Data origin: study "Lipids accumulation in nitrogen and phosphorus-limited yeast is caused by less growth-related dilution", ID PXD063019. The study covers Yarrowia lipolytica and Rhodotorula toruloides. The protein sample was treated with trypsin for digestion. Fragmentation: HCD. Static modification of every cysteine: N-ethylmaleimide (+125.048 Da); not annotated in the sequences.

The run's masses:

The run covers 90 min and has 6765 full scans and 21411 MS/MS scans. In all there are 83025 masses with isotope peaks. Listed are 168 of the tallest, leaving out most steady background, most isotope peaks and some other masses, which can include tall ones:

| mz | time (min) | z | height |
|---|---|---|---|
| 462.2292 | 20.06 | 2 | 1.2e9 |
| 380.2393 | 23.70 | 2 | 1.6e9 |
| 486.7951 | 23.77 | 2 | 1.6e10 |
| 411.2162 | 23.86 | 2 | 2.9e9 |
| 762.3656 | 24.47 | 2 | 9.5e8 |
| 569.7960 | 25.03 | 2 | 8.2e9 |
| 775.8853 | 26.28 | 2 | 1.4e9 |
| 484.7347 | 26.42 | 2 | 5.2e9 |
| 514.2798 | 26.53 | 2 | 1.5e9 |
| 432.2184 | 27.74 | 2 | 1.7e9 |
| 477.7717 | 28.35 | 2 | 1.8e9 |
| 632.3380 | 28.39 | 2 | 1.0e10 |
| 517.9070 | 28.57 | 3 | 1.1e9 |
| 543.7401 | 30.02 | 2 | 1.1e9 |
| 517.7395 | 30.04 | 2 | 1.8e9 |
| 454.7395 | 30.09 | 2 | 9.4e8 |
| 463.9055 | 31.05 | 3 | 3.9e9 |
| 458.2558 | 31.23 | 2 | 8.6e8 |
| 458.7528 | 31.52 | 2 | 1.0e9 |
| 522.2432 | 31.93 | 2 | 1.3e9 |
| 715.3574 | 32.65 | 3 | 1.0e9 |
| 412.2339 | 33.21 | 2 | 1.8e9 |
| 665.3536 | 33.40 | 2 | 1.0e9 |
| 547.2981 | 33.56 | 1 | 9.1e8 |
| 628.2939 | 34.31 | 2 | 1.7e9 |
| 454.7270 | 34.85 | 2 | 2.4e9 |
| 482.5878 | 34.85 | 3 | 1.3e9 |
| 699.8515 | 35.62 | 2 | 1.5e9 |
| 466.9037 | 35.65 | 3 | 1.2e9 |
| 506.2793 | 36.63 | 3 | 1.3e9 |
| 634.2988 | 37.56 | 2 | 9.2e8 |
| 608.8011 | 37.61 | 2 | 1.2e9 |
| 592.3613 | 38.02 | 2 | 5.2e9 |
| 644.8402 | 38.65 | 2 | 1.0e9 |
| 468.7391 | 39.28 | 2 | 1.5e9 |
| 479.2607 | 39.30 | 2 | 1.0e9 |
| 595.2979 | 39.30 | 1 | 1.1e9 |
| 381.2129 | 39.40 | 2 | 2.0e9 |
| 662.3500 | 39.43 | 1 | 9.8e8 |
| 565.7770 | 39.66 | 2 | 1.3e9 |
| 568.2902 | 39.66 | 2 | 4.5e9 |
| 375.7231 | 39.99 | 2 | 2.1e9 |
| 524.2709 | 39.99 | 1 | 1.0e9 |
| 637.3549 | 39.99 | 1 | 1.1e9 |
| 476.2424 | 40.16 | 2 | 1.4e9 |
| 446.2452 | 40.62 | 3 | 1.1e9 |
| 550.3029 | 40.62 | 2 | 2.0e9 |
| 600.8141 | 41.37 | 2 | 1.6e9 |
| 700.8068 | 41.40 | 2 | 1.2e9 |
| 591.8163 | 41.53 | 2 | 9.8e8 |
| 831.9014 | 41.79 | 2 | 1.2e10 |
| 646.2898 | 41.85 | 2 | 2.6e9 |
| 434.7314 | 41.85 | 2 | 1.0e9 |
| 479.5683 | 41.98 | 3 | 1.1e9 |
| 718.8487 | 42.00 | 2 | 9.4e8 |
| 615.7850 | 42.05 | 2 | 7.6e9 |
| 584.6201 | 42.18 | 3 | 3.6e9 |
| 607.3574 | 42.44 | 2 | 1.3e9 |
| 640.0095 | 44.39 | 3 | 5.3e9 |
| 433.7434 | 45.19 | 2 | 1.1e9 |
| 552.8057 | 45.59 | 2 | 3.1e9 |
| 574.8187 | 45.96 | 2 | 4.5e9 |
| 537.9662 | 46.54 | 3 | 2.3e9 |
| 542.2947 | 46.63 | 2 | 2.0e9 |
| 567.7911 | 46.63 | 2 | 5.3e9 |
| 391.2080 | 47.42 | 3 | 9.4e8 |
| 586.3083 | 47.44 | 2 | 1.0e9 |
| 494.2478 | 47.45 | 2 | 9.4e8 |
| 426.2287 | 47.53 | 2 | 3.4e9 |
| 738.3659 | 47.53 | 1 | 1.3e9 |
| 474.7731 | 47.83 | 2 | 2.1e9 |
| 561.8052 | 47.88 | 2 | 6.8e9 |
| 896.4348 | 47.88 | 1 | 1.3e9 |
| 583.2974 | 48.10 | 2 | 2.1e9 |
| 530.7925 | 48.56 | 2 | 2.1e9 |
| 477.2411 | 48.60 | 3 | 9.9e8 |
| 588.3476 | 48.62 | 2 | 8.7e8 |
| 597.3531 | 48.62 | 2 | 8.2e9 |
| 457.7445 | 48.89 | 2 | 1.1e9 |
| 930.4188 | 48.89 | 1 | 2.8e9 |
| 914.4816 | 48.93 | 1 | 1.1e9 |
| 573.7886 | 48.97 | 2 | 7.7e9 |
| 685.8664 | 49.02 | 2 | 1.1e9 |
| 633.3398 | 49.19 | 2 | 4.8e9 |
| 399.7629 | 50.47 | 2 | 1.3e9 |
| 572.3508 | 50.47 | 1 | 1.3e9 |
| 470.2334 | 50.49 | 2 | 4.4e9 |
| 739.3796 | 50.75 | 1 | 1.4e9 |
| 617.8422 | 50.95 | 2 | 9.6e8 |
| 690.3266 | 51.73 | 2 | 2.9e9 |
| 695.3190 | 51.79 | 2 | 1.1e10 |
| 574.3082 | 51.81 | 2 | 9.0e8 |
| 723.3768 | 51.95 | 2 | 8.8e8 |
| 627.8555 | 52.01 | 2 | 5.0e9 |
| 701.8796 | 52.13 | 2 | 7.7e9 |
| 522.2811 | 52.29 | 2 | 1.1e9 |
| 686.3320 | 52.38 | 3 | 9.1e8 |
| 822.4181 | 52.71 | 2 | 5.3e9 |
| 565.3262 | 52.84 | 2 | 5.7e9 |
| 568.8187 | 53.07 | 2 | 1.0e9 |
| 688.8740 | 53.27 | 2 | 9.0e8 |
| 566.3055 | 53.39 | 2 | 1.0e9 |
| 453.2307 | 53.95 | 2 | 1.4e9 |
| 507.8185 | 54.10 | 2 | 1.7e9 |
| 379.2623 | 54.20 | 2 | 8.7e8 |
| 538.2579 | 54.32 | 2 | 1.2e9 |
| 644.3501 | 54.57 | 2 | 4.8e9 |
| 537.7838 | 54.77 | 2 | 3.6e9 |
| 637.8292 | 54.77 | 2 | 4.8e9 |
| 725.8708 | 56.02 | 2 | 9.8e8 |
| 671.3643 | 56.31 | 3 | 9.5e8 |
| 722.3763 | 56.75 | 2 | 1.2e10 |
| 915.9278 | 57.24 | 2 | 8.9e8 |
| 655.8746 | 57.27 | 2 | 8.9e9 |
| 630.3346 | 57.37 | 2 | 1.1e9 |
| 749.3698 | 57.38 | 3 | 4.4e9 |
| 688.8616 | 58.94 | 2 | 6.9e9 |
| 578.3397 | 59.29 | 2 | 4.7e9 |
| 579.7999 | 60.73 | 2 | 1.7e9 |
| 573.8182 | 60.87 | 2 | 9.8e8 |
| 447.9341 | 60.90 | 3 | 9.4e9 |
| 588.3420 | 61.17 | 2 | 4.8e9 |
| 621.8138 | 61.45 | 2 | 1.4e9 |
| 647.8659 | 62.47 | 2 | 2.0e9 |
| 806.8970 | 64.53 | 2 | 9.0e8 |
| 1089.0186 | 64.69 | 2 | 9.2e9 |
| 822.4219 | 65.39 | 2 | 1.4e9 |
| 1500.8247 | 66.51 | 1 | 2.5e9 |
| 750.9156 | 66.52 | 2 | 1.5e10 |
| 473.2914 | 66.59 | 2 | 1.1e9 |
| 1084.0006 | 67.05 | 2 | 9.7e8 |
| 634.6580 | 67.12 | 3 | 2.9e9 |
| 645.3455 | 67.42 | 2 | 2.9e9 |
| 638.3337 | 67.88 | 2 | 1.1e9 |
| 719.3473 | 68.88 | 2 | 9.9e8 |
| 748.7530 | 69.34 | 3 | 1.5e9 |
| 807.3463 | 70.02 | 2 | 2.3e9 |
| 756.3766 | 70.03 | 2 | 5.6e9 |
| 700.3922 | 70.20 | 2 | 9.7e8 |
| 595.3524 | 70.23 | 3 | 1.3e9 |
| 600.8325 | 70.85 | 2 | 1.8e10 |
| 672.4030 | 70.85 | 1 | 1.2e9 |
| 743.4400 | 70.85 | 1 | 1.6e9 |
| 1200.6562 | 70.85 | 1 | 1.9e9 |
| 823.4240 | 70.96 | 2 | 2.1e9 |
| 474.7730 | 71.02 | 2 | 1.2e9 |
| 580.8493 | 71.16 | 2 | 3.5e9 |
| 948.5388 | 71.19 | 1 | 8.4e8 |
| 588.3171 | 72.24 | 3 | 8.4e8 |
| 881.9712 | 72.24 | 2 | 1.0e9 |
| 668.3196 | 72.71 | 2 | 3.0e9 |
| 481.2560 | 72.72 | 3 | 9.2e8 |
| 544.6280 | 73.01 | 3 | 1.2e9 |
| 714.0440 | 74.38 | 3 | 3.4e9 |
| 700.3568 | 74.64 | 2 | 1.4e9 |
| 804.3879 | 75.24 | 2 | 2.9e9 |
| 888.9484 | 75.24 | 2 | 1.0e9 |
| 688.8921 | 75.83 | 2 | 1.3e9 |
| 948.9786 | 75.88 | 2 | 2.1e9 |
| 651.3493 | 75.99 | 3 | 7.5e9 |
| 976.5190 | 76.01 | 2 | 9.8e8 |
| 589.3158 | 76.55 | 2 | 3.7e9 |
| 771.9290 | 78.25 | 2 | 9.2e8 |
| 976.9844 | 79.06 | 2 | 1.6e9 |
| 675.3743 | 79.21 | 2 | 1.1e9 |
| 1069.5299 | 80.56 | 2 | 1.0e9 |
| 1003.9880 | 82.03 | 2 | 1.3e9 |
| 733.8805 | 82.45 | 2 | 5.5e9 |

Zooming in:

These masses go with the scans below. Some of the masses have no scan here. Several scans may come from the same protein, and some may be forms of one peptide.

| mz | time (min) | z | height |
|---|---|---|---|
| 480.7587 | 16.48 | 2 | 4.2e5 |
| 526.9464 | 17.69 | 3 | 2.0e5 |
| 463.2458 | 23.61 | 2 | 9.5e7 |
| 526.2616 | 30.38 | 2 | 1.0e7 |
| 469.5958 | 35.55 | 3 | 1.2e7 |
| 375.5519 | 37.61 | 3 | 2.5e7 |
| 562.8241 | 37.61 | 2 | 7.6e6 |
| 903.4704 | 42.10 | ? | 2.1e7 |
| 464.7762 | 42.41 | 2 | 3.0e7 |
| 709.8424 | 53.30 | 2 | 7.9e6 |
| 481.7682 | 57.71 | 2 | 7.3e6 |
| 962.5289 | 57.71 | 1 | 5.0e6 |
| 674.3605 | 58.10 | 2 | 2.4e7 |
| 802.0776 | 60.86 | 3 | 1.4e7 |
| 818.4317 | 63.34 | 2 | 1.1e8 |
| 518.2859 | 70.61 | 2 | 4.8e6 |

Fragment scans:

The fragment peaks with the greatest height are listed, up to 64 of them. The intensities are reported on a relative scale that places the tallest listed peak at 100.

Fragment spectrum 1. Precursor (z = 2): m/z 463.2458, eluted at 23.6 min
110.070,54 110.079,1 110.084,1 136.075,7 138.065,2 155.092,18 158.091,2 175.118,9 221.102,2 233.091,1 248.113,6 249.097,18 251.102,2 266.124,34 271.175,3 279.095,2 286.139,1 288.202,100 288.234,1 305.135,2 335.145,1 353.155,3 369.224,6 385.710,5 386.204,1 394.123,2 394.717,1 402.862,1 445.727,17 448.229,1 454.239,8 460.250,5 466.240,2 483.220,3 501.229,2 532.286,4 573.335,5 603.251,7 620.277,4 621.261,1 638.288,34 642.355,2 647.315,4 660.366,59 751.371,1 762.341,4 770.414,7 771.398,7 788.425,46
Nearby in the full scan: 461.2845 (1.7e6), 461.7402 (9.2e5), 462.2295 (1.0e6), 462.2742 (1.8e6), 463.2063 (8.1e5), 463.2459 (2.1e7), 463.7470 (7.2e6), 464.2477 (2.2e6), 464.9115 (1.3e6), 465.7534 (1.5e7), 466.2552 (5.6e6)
Ion assignments: 175.12 [y1], 288.20 [y2], 460.25 [y4], 573.34 [y5], 660.37 [y6], 788.43 [y7], 394.72 [y7²⁺], 266.12 [b2], 353.16 [b3], 466.24 [b4], 638.29 [b6], 751.37 [b7], 158.09 [y1-NH3], 271.18 [y2-NH3], 386.20 [y3-NH3], 642.36 [y6-H2O], 770.41 [y7-H2O], 771.40 [y7-NH3], 385.71 [y7-H2O²⁺], 248.11 [b2-H2O], 249.10 [b2-NH3], 335.15 [b3-H2O], 448.23 [b4-H2O], 620.28 [b6-H2O], 621.26 [b6-NH3], 454.24 [precursor-H2O²⁺], 286.14 [int. LGD], 110.07 [Imm-H]
Top candidate: HQSLGDLR 99%
Protein: Small subunit ribosomal protein S2 (Rt10032_c01g0186, A0A511K751)

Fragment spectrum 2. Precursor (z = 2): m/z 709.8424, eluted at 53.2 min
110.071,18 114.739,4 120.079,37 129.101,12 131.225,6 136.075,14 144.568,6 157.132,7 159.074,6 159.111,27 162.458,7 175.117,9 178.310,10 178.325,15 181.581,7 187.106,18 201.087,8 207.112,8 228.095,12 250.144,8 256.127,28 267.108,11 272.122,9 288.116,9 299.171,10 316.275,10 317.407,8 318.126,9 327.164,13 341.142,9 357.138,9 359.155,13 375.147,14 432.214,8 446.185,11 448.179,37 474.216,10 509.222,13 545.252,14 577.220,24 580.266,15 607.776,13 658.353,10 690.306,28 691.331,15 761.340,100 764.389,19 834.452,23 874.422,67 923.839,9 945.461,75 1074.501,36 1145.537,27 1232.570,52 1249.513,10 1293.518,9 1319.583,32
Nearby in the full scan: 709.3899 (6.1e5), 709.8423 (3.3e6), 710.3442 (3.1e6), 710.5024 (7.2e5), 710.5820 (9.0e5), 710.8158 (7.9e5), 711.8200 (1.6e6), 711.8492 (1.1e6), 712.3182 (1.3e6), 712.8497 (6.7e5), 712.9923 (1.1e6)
Ion assignments: 448.18 [y3], 577.22 [y4], 690.31 [y5], 761.34 [y6], 874.42 [y7], 945.46 [y8], 1074.50 [y9], 1145.54 [y10], 1232.57 [y11], 187.11 [b2], 474.22 [b5], 545.25 [b6], 256.13 [b3-H2O], 327.16 [b4-H2O], 159.11 [a2], 159.07 [int. SA], 201.09 [int. AE], 267.11 [int. EH], 272.12 [int. AEA], 288.12 [int. SAE], 359.16 [int. SAEA], 375.15 [int. SSAE], 110.07 [Imm-H], 136.08 [Imm-Y]
Top candidate: VSSAEAIALEHEY 99%
Protein: ornithine aminotransferase (FGENESH: predicted gene_6.511, A0A0K3CFI5)

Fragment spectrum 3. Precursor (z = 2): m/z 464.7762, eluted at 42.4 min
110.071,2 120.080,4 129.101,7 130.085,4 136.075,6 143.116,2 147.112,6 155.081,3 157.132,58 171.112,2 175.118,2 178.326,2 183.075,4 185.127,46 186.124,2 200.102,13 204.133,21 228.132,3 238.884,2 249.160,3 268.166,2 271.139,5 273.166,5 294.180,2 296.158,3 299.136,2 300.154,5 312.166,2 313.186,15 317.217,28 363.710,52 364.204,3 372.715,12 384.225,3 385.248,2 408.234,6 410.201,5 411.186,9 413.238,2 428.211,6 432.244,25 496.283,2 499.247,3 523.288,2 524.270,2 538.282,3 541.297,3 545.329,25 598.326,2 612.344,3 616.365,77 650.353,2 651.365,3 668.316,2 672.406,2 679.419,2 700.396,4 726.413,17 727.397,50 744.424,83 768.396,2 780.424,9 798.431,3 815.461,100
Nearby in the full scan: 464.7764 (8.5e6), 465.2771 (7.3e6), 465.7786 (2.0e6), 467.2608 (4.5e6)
Ion assignments: 147.11 [y1], 204.13 [y2], 317.22 [y3], 432.24 [y4], 545.33 [y5], 273.17 [y5²⁺], 616.37 [y6], 744.42 [y7], 372.72 [y7²⁺], 815.46 [y8], 408.23 [y8²⁺], 185.13 [b2], 313.19 [b3], 384.23 [b4], 129.10 [y1-H2O], 130.09 [y1-NH3], 186.12 [y2-H2O], 726.41 [y7-H2O], 727.40 [y7-NH3], 363.71 [y7-H2O²⁺], 364.20 [y7-NH3²⁺], 798.43 [y8-NH3], 296.16 [b3-NH3], 157.13 [a2], 143.12 [int. LG-CO], 171.11 [int. LG], 200.10 [int. AQ], 271.14 [int. AQA], 300.15 [int. ALD], 413.24 [int. ALDL], 428.21 [int. QALD]
Top candidate: IAQALDLGK 99%
Protein: alkaline phosphatase (AAT19DRAFT_15429, A0A2T0A771)

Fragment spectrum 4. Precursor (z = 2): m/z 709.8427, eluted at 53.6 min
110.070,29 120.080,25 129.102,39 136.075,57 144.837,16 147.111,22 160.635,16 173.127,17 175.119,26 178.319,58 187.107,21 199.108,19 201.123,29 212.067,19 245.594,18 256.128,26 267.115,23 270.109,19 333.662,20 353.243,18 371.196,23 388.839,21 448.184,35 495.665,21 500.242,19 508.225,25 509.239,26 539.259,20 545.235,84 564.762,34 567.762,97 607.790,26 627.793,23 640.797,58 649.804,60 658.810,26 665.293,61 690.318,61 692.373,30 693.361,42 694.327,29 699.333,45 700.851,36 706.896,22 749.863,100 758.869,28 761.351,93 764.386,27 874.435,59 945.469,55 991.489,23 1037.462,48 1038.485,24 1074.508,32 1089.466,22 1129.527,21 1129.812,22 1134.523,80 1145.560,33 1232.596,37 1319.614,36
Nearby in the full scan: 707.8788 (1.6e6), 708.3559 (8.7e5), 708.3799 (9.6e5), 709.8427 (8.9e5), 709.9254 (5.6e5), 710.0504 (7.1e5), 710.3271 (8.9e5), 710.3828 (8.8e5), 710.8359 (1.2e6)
The same precursor as scan 2 and at about the same time. The peaks in common include scan 2's y3, y5, y6, y7, y8, y9, y10 and y11.
Ion assignments: 448.18 [y3], 690.32 [y5], 761.35 [y6], 874.44 [y7], 945.47 [y8], 1074.51 [y9], 1145.56 [y10], 1232.60 [y11], 1319.61 [y12], 187.11 [b2], 607.79 [y11-H2O²⁺], 256.13 [b3-H2O], 700.85 [precursor-H2O²⁺], 509.24 [int. LEHE], 110.07 [Imm-H], 136.08 [Imm-Y]
Top candidate: VSSAEAIALEHEY 99%
Protein: ornithine aminotransferase (FGENESH: predicted gene_6.511, A0A0K3CFI5)

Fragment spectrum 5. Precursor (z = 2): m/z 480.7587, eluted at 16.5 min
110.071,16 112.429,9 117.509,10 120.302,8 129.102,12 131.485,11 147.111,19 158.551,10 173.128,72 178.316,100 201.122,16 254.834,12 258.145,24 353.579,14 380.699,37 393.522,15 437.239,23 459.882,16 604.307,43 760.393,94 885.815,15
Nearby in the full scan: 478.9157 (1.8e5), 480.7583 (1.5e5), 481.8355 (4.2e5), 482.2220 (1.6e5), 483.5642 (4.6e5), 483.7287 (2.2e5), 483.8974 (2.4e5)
Ion assignments: 147.11 [y1], 604.31 [y5], 760.39 [y7], 380.70 [y7²⁺], 437.24 [y8²⁺], 201.12 [b2], 258.15 [b3], 129.10 [y1-H2O], 173.13 [a2]
Top candidate: SLGVGREDK 85%
Protein: Proteophosphoglycan 5 (FGENESH: predicted gene_5.187, A0A0K3CHW7)

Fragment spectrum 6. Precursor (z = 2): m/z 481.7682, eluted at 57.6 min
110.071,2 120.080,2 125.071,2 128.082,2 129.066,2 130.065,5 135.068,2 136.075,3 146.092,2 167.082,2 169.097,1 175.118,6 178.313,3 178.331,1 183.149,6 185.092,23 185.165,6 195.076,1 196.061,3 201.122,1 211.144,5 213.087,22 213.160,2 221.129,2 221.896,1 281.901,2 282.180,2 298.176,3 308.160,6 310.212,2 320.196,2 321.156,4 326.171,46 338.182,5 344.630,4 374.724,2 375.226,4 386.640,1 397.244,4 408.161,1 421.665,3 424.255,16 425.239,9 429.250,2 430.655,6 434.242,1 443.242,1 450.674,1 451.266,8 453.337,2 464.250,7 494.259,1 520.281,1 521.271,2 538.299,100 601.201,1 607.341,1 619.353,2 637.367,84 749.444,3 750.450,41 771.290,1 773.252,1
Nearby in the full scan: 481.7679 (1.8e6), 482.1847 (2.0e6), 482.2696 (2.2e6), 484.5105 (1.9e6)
Ion assignments: 175.12 [y1], 338.18 [y2], 451.27 [y3], 538.30 [y4], 637.37 [y5], 750.45 [y6], 424.26 [y7²⁺], 213.09 [b2], 326.17 [b3], 425.24 [b4], 321.16 [y2-NH3], 434.24 [y3-NH3], 521.27 [y4-NH3], 619.35 [y5-H2O], 195.08 [b2-H2O], 308.16 [b3-H2O], 494.26 [b5-H2O], 607.34 [b6-H2O], 185.09 [a2], 298.18 [a3], 397.24 [a4], 183.15 [int. PL-CO], 185.17 [int. LV-CO], 201.12 [int. SL], 211.14 [int. PL], 213.16 [int. LV], 310.21 [int. PLV], 136.08 [Imm-Y]
Top candidate: DPLVSLYR 99%
Protein: Sodium/hydrogen exchanger family-domain containing protein (AAT19DRAFT_11748, A0A2S9ZWG8)

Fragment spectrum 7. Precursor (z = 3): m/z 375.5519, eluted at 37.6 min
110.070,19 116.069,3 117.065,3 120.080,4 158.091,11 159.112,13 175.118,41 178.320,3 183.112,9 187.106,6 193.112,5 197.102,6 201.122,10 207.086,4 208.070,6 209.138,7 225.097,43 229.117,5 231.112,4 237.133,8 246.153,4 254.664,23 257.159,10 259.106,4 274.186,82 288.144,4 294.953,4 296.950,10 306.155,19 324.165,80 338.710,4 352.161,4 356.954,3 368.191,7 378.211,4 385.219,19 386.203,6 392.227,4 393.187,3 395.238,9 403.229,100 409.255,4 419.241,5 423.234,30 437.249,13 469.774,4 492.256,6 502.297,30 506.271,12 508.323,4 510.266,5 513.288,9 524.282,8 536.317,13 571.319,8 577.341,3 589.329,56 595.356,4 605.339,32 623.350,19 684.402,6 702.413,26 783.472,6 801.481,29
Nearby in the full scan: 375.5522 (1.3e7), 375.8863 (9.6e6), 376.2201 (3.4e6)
Ion assignments: 175.12 [y1], 274.19 [y2], 403.23 [y3], 502.30 [y4], 589.33 [y5], 702.41 [y6], 801.48 [y7], 469.77 [y8²⁺], 513.29 [y9²⁺], 187.11 [b2], 324.17 [b3], 423.23 [b4], 536.32 [b5], 623.35 [b6], 158.09 [y1-NH3], 257.16 [y2-NH3], 385.22 [y3-H2O], 386.20 [y3-NH3], 193.11 [y3-H2O²⁺], 571.32 [y5-H2O], 684.40 [y6-H2O], 783.47 [y7-H2O], 306.16 [b3-H2O], 605.34 [b6-H2O], 159.11 [a2], 395.24 [a4], 508.32 [a5], 595.36 [a6], 183.11 [int. LS-H2O], 197.10 [int. SH-CO], 201.12 [int. LS], 207.09 [int. SH-H2O], 209.14 [int. HV-CO], 225.10 [int. SH], 229.12 [int. VE], 237.13 [int. HV], 437.25 [int. SHVL], 110.07 [Imm-H]
Top candidate: VSHVLSVEVR 99%
Protein: Proteophosphoglycan 5 (FGENESH: predicted gene_5.187, A0A0K3CHW7)

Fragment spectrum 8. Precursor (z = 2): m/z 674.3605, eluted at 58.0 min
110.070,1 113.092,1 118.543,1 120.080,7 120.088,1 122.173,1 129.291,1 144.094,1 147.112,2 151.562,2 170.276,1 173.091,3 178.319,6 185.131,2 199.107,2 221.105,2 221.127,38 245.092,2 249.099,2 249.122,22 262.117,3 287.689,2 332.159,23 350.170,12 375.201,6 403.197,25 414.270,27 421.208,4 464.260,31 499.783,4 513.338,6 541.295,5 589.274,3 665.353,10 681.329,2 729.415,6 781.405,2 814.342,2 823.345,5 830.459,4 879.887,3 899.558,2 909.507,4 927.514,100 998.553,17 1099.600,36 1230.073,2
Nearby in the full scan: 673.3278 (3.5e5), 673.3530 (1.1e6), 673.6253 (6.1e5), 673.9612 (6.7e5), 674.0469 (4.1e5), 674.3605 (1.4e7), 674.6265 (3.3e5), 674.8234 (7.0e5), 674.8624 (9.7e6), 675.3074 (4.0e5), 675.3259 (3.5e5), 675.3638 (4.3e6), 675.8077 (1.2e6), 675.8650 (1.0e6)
Ion assignments: 147.11 [y1], 414.27 [y4], 513.34 [y5], 729.42 [y7], 830.46 [y8], 927.51 [y9], 464.26 [y9²⁺], 998.55 [y10], 499.78 [y10²⁺], 1099.60 [y11], 249.12 [b2], 350.17 [b3], 421.21 [b4], 909.51 [y9-H2O], 541.30 [y11-H2O²⁺], 332.16 [b3-H2O], 403.20 [b4-H2O], 221.13 [a2], 665.35 [precursor-H2O²⁺], 173.09 [int. TA], 199.11 [int. PT], 120.08 [Imm-F]
Top candidate: TFTAPTTDVPGLK 99%
Protein: alkaline phosphatase (AAT19DRAFT_15429, A0A2T0A771)

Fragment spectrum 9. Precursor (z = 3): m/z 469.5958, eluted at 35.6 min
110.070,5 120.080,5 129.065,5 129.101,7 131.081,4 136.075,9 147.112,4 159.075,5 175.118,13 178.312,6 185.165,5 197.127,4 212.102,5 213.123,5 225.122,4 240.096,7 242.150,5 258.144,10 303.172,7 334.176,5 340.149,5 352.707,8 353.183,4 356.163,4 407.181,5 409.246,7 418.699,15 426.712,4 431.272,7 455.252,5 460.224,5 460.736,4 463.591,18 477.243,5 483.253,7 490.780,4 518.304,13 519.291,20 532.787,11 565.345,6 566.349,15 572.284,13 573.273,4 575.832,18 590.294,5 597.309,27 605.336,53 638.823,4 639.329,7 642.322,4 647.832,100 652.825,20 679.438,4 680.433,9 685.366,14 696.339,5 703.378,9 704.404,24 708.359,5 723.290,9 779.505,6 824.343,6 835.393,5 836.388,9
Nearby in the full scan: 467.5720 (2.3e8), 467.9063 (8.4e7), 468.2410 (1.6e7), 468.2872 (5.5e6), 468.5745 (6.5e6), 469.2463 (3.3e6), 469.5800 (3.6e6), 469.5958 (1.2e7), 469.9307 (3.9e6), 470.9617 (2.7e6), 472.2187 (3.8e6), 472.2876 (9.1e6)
Ion assignments: 147.11 [y1], 431.27 [y4], 518.30 [y5], 605.34 [y6], 303.17 [y6²⁺], 704.40 [y7], 352.71 [y7²⁺], 409.25 [y8²⁺], 490.78 [y9²⁺], 519.29 [y10²⁺], 575.83 [y11²⁺], 590.29 [b5], 703.38 [b6], 129.10 [y1-H2O], 240.10 [b2-NH3], 353.18 [b3-NH3], 572.28 [b5-H2O], 685.37 [b6-H2O], 463.59 [precursor-H2O³⁺], 334.18 [int. LGY], 136.08 [Imm-Y]
Top candidate: QQLGYIVSSGARK 99%
Protein: BY PROTMAP: gi|472587935|gb|EMS25431.1| a-pheromone processing metallopeptidase ste23 [Rhodosporidium toruloides NP11] gi|647401563|emb|CDR47887.1| RHTO0S15e03290g1_1 [Rhodosporidium toruloides] (FGENESH: predicted gene_7.401, A0A0K3CI19)

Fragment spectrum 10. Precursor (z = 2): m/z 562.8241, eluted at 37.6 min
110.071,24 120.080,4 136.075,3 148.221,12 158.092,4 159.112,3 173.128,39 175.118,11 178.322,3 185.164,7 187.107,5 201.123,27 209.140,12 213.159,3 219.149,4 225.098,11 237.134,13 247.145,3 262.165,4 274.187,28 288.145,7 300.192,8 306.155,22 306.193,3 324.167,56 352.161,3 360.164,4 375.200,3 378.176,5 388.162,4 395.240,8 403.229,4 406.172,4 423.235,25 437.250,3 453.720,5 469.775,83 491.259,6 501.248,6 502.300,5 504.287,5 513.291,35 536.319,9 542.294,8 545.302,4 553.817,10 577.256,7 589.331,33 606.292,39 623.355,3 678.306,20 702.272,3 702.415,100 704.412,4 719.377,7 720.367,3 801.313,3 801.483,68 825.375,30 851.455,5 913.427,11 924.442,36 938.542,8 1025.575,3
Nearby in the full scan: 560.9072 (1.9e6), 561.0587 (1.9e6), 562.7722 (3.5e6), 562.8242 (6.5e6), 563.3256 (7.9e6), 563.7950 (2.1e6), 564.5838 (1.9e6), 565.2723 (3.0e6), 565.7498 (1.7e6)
Same neutral mass as scan 7, in a different charge state and at about the same time. Recurring here: that scan's y2, y3, y4, y5, y6, y7, y8²⁺ and y9²⁺.
Ion assignments: 175.12 [y1], 274.19 [y2], 403.23 [y3], 502.30 [y4], 589.33 [y5], 702.42 [y6], 801.48 [y7], 938.54 [y8], 469.78 [y8²⁺], 1025.58 [y9], 513.29 [y9²⁺], 187.11 [b2], 324.17 [b3], 423.24 [b4], 536.32 [b5], 623.36 [b6], 851.46 [b8], 158.09 [y1-NH3], 504.29 [y9-H2O²⁺], 306.16 [b3-H2O], 704.41 [b7-H2O], 159.11 [a2], 395.24 [a4], 553.82 [precursor-H2O²⁺], 173.13 [int. LS-CO], 185.16 [int. VL-CO], 201.12 [int. LS], 209.14 [int. HV-CO], 213.16 [int. VL], 225.10 [int. SH], 237.13 [int. HV], 300.19 [int. VLS], 437.25 [int. SHVL], 110.07 [Imm-H]
Top candidate: VSHVLSVEVR 99%
Protein: Proteophosphoglycan 5 (FGENESH: predicted gene_5.187, A0A0K3CHW7)

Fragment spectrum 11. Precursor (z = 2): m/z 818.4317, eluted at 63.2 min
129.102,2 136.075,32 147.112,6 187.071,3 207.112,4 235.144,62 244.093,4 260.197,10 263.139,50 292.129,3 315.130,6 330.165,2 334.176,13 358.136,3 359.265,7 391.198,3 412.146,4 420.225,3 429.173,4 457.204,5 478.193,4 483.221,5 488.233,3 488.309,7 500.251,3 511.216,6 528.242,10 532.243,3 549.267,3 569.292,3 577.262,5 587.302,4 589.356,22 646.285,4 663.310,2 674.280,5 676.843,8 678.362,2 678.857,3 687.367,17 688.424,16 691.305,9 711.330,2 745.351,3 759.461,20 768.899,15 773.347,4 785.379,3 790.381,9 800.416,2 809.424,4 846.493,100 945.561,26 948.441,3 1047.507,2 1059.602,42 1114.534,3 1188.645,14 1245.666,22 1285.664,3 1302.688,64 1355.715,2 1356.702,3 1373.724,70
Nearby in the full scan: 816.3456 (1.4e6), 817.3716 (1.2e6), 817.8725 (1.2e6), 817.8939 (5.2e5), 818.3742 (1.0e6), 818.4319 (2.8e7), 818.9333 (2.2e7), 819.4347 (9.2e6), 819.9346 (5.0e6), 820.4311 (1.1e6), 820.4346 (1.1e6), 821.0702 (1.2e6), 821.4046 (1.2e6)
Ion assignments: 147.11 [y1], 260.20 [y2], 359.27 [y3], 488.31 [y4], 589.36 [y5], 688.42 [y6], 759.46 [y7], 846.49 [y8], 945.56 [y9], 1059.60 [y10], 1188.65 [y11], 1245.67 [y12], 1302.69 [y13], 1373.72 [y14], 687.37 [y14²⁺], 768.90 [y15²⁺], 263.14 [b2], 334.18 [b3], 391.20 [b4], 577.26 [b6], 691.31 [b7], 948.44 [b10], 1047.51 [b11], 129.10 [y1-H2O], 1285.66 [y13-NH3], 1355.72 [y14-H2O], 1356.70 [y14-NH3], 678.36 [y14-H2O²⁺], 678.86 [y14-NH3²⁺], 674.28 [b7-NH3], 773.35 [b8-NH3], 235.14 [a2], 549.27 [a6], 663.31 [a7], 809.42 [precursor-H2O²⁺], 187.07 [int. GE], 244.09 [int. EN], 292.13 [int. YAG], 315.13 [int. AGGE], 330.17 [int. VTE], 358.14 [int. GGEN], 136.08 [Imm-Y]
Top candidate: VYAGGENVSAVTEVLK 99%
Protein: hydroxyacylglutathione hydrolase (AAT19DRAFT_13041, A0A2T0ADD4)

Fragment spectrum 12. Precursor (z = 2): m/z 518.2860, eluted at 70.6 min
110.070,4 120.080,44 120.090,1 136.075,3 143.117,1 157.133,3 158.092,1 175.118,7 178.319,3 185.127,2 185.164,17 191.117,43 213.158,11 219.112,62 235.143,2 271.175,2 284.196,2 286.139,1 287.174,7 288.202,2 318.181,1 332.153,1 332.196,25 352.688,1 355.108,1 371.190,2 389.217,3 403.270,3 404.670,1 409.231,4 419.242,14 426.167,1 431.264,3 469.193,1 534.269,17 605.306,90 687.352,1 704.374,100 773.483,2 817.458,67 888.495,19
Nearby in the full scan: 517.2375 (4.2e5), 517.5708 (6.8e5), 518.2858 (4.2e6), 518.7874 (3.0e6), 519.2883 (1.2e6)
Ion assignments: 175.12 [y1], 288.20 [y2], 419.24 [y3], 534.27 [y4], 605.31 [y5], 704.37 [y6], 352.69 [y6²⁺], 817.46 [y7], 409.23 [y7²⁺], 888.50 [y8], 219.11 [b2], 332.20 [b3], 431.26 [b4], 158.09 [y1-NH3], 271.18 [y2-NH3], 687.35 [y6-NH3], 191.12 [a2], 403.27 [a4], 157.13 [int. AI-CO], 185.13 [int. AI], 185.16 [int. IV-CO], 213.16 [int. IV], 284.20 [int. AIV], 286.14 [int. VAD], 120.08 [Imm-F]
Top candidate: FAIVADMIR 99%
Protein: BY PROTMAP: gi|472587935|gb|EMS25431.1| a-pheromone processing metallopeptidase ste23 [Rhodosporidium toruloides NP11] gi|647401563|emb|CDR47887.1| RHTO0S15e03290g1_1 [Rhodosporidium toruloides] (FGENESH: predicted gene_7.401, A0A0K3CI19)

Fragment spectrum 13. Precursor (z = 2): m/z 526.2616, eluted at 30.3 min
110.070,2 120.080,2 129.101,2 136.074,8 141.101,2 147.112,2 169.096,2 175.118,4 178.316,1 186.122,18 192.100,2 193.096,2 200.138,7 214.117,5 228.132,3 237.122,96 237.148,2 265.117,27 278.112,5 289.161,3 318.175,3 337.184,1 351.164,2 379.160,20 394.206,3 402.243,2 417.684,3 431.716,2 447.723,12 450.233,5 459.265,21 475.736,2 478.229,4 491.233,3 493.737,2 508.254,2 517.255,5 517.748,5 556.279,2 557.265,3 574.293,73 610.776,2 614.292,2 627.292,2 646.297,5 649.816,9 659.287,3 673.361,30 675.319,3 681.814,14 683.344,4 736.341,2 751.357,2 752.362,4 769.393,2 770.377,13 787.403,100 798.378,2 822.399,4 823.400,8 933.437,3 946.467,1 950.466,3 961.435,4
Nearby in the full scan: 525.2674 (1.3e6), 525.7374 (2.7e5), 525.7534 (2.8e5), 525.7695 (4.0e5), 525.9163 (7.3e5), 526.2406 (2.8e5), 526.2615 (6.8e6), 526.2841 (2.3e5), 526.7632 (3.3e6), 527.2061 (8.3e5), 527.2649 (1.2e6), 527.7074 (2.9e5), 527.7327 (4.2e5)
Ion assignments: nothing assigned
Top candidate: not identified

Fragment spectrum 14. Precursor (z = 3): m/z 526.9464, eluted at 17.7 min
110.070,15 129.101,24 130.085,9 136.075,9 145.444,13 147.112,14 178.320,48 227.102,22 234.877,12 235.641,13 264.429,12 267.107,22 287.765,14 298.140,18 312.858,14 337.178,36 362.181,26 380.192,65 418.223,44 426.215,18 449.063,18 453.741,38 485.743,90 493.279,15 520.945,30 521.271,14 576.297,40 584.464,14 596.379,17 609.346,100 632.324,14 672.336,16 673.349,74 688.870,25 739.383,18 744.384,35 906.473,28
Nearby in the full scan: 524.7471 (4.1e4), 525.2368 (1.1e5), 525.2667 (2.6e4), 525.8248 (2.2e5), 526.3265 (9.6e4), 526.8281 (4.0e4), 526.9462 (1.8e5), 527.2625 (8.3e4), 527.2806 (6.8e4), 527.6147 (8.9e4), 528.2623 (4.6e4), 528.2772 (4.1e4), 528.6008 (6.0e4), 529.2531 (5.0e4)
Ion assignments: 147.11 [y1], 576.30 [y6], 673.35 [y7], 337.18 [y7²⁺], 744.38 [y8], 485.74 [y10²⁺], 632.32 [y12²⁺], 688.87 [y13²⁺], 739.38 [y14²⁺], 609.35 [b5], 418.22 [b7²⁺], 906.47 [b8], 453.74 [b8²⁺], 129.10 [y1-H2O], 130.09 [y1-NH3], 672.34 [b13-H2O²⁺], 520.95 [precursor-H2O³⁺], 521.27 [precursor-NH3³⁺], 227.10 [int. PE], 298.14 [int. PEA], 110.07 [Imm-H]
Top candidate: TTLRHPEAPPSSSAK 99%
Protein: BTB domain-containing protein (FGENESH: predicted gene_9.113, A0A0K3CP01)

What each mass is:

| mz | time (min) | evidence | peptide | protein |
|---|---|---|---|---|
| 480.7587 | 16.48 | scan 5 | SLGVGREDK | Proteophosphoglycan 5 (A0A0K3CHW7) |
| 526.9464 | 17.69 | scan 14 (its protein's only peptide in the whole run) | TTLRHPEAPPSSSAK | BTB domain-containing protein (A0A0K3CP01) (rests on one peptide) |
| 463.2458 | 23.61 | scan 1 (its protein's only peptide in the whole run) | HQSLGDLR | Small subunit ribosomal protein S2 (A0A511K751) (rests on one peptide) |
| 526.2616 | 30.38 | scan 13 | unknown | - |
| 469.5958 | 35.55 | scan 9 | QQLGYIVSSGARK | BY PROTMAP: gi|472587935|gb|EMS25431.1| a-pheromone processing metallopeptidase ste23 [Rhodosporidium toruloides NP11] gi|647401563|emb|CDR47887.1| RHTO0S15e03290g1_1 [Rhodosporidium toruloides] (A0A0K3CI19) |
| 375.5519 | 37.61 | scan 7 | VSHVLSVEVR | Proteophosphoglycan 5 (A0A0K3CHW7) |
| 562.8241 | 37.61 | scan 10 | VSHVLSVEVR | Proteophosphoglycan 5 (A0A0K3CHW7) |
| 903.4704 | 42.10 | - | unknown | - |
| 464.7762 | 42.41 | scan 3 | IAQALDLGK | alkaline phosphatase (A0A2T0A771) |
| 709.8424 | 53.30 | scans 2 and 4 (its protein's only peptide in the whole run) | VSSAEAIALEHEY | ornithine aminotransferase (A0A0K3CFI5) (rests on one peptide) |
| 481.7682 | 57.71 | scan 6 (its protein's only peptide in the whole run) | DPLVSLYR | Sodium/hydrogen exchanger family-domain containing protein (A0A2S9ZWG8) (rests on one peptide) |
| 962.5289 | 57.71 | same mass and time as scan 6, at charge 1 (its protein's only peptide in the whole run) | DPLVSLYR | Sodium/hydrogen exchanger family-domain containing protein (A0A2S9ZWG8) (rests on one peptide) |
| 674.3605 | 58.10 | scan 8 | TFTAPTTDVPGLK | alkaline phosphatase (A0A2T0A771) |
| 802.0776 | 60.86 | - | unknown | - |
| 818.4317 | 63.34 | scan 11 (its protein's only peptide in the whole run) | VYAGGENVSAVTEVLK | hydroxyacylglutathione hydrolase (A0A2T0ADD4) (rests on one peptide) |
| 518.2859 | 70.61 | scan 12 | FAIVADMIR | BY PROTMAP: gi|472587935|gb|EMS25431.1| a-pheromone processing metallopeptidase ste23 [Rhodosporidium toruloides NP11] gi|647401563|emb|CDR47887.1| RHTO0S15e03290g1_1 [Rhodosporidium toruloides] (A0A0K3CI19) |

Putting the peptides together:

- Scans 3 and 8: 2 peptides of alkaline phosphatase (AAT19DRAFT_15429, A0A2T0A771). These scans cover residues 411-423 and 660-668 of its 681 residues.
- Scans 5, 7 and 10: 2 peptides of Proteophosphoglycan 5 (FGENESH: predicted gene_5.187, A0A0K3CHW7). These scans cover residues 589-598 and 681-689 of its 722 residues.
- Scans 9 and 12: 2 peptides of BY PROTMAP: gi|472587935|gb|EMS25431.1| a-pheromone processing metallopeptidase ste23 [Rhodosporidium toruloides NP11] gi|647401563|emb|CDR47887.1| RHTO0S15e03290g1_1 [Rhodosporidium toruloides] (FGENESH: predicted gene_7.401, A0A0K3CI19). These scans cover residues 720-728 and 886-898 of its 1130 residues.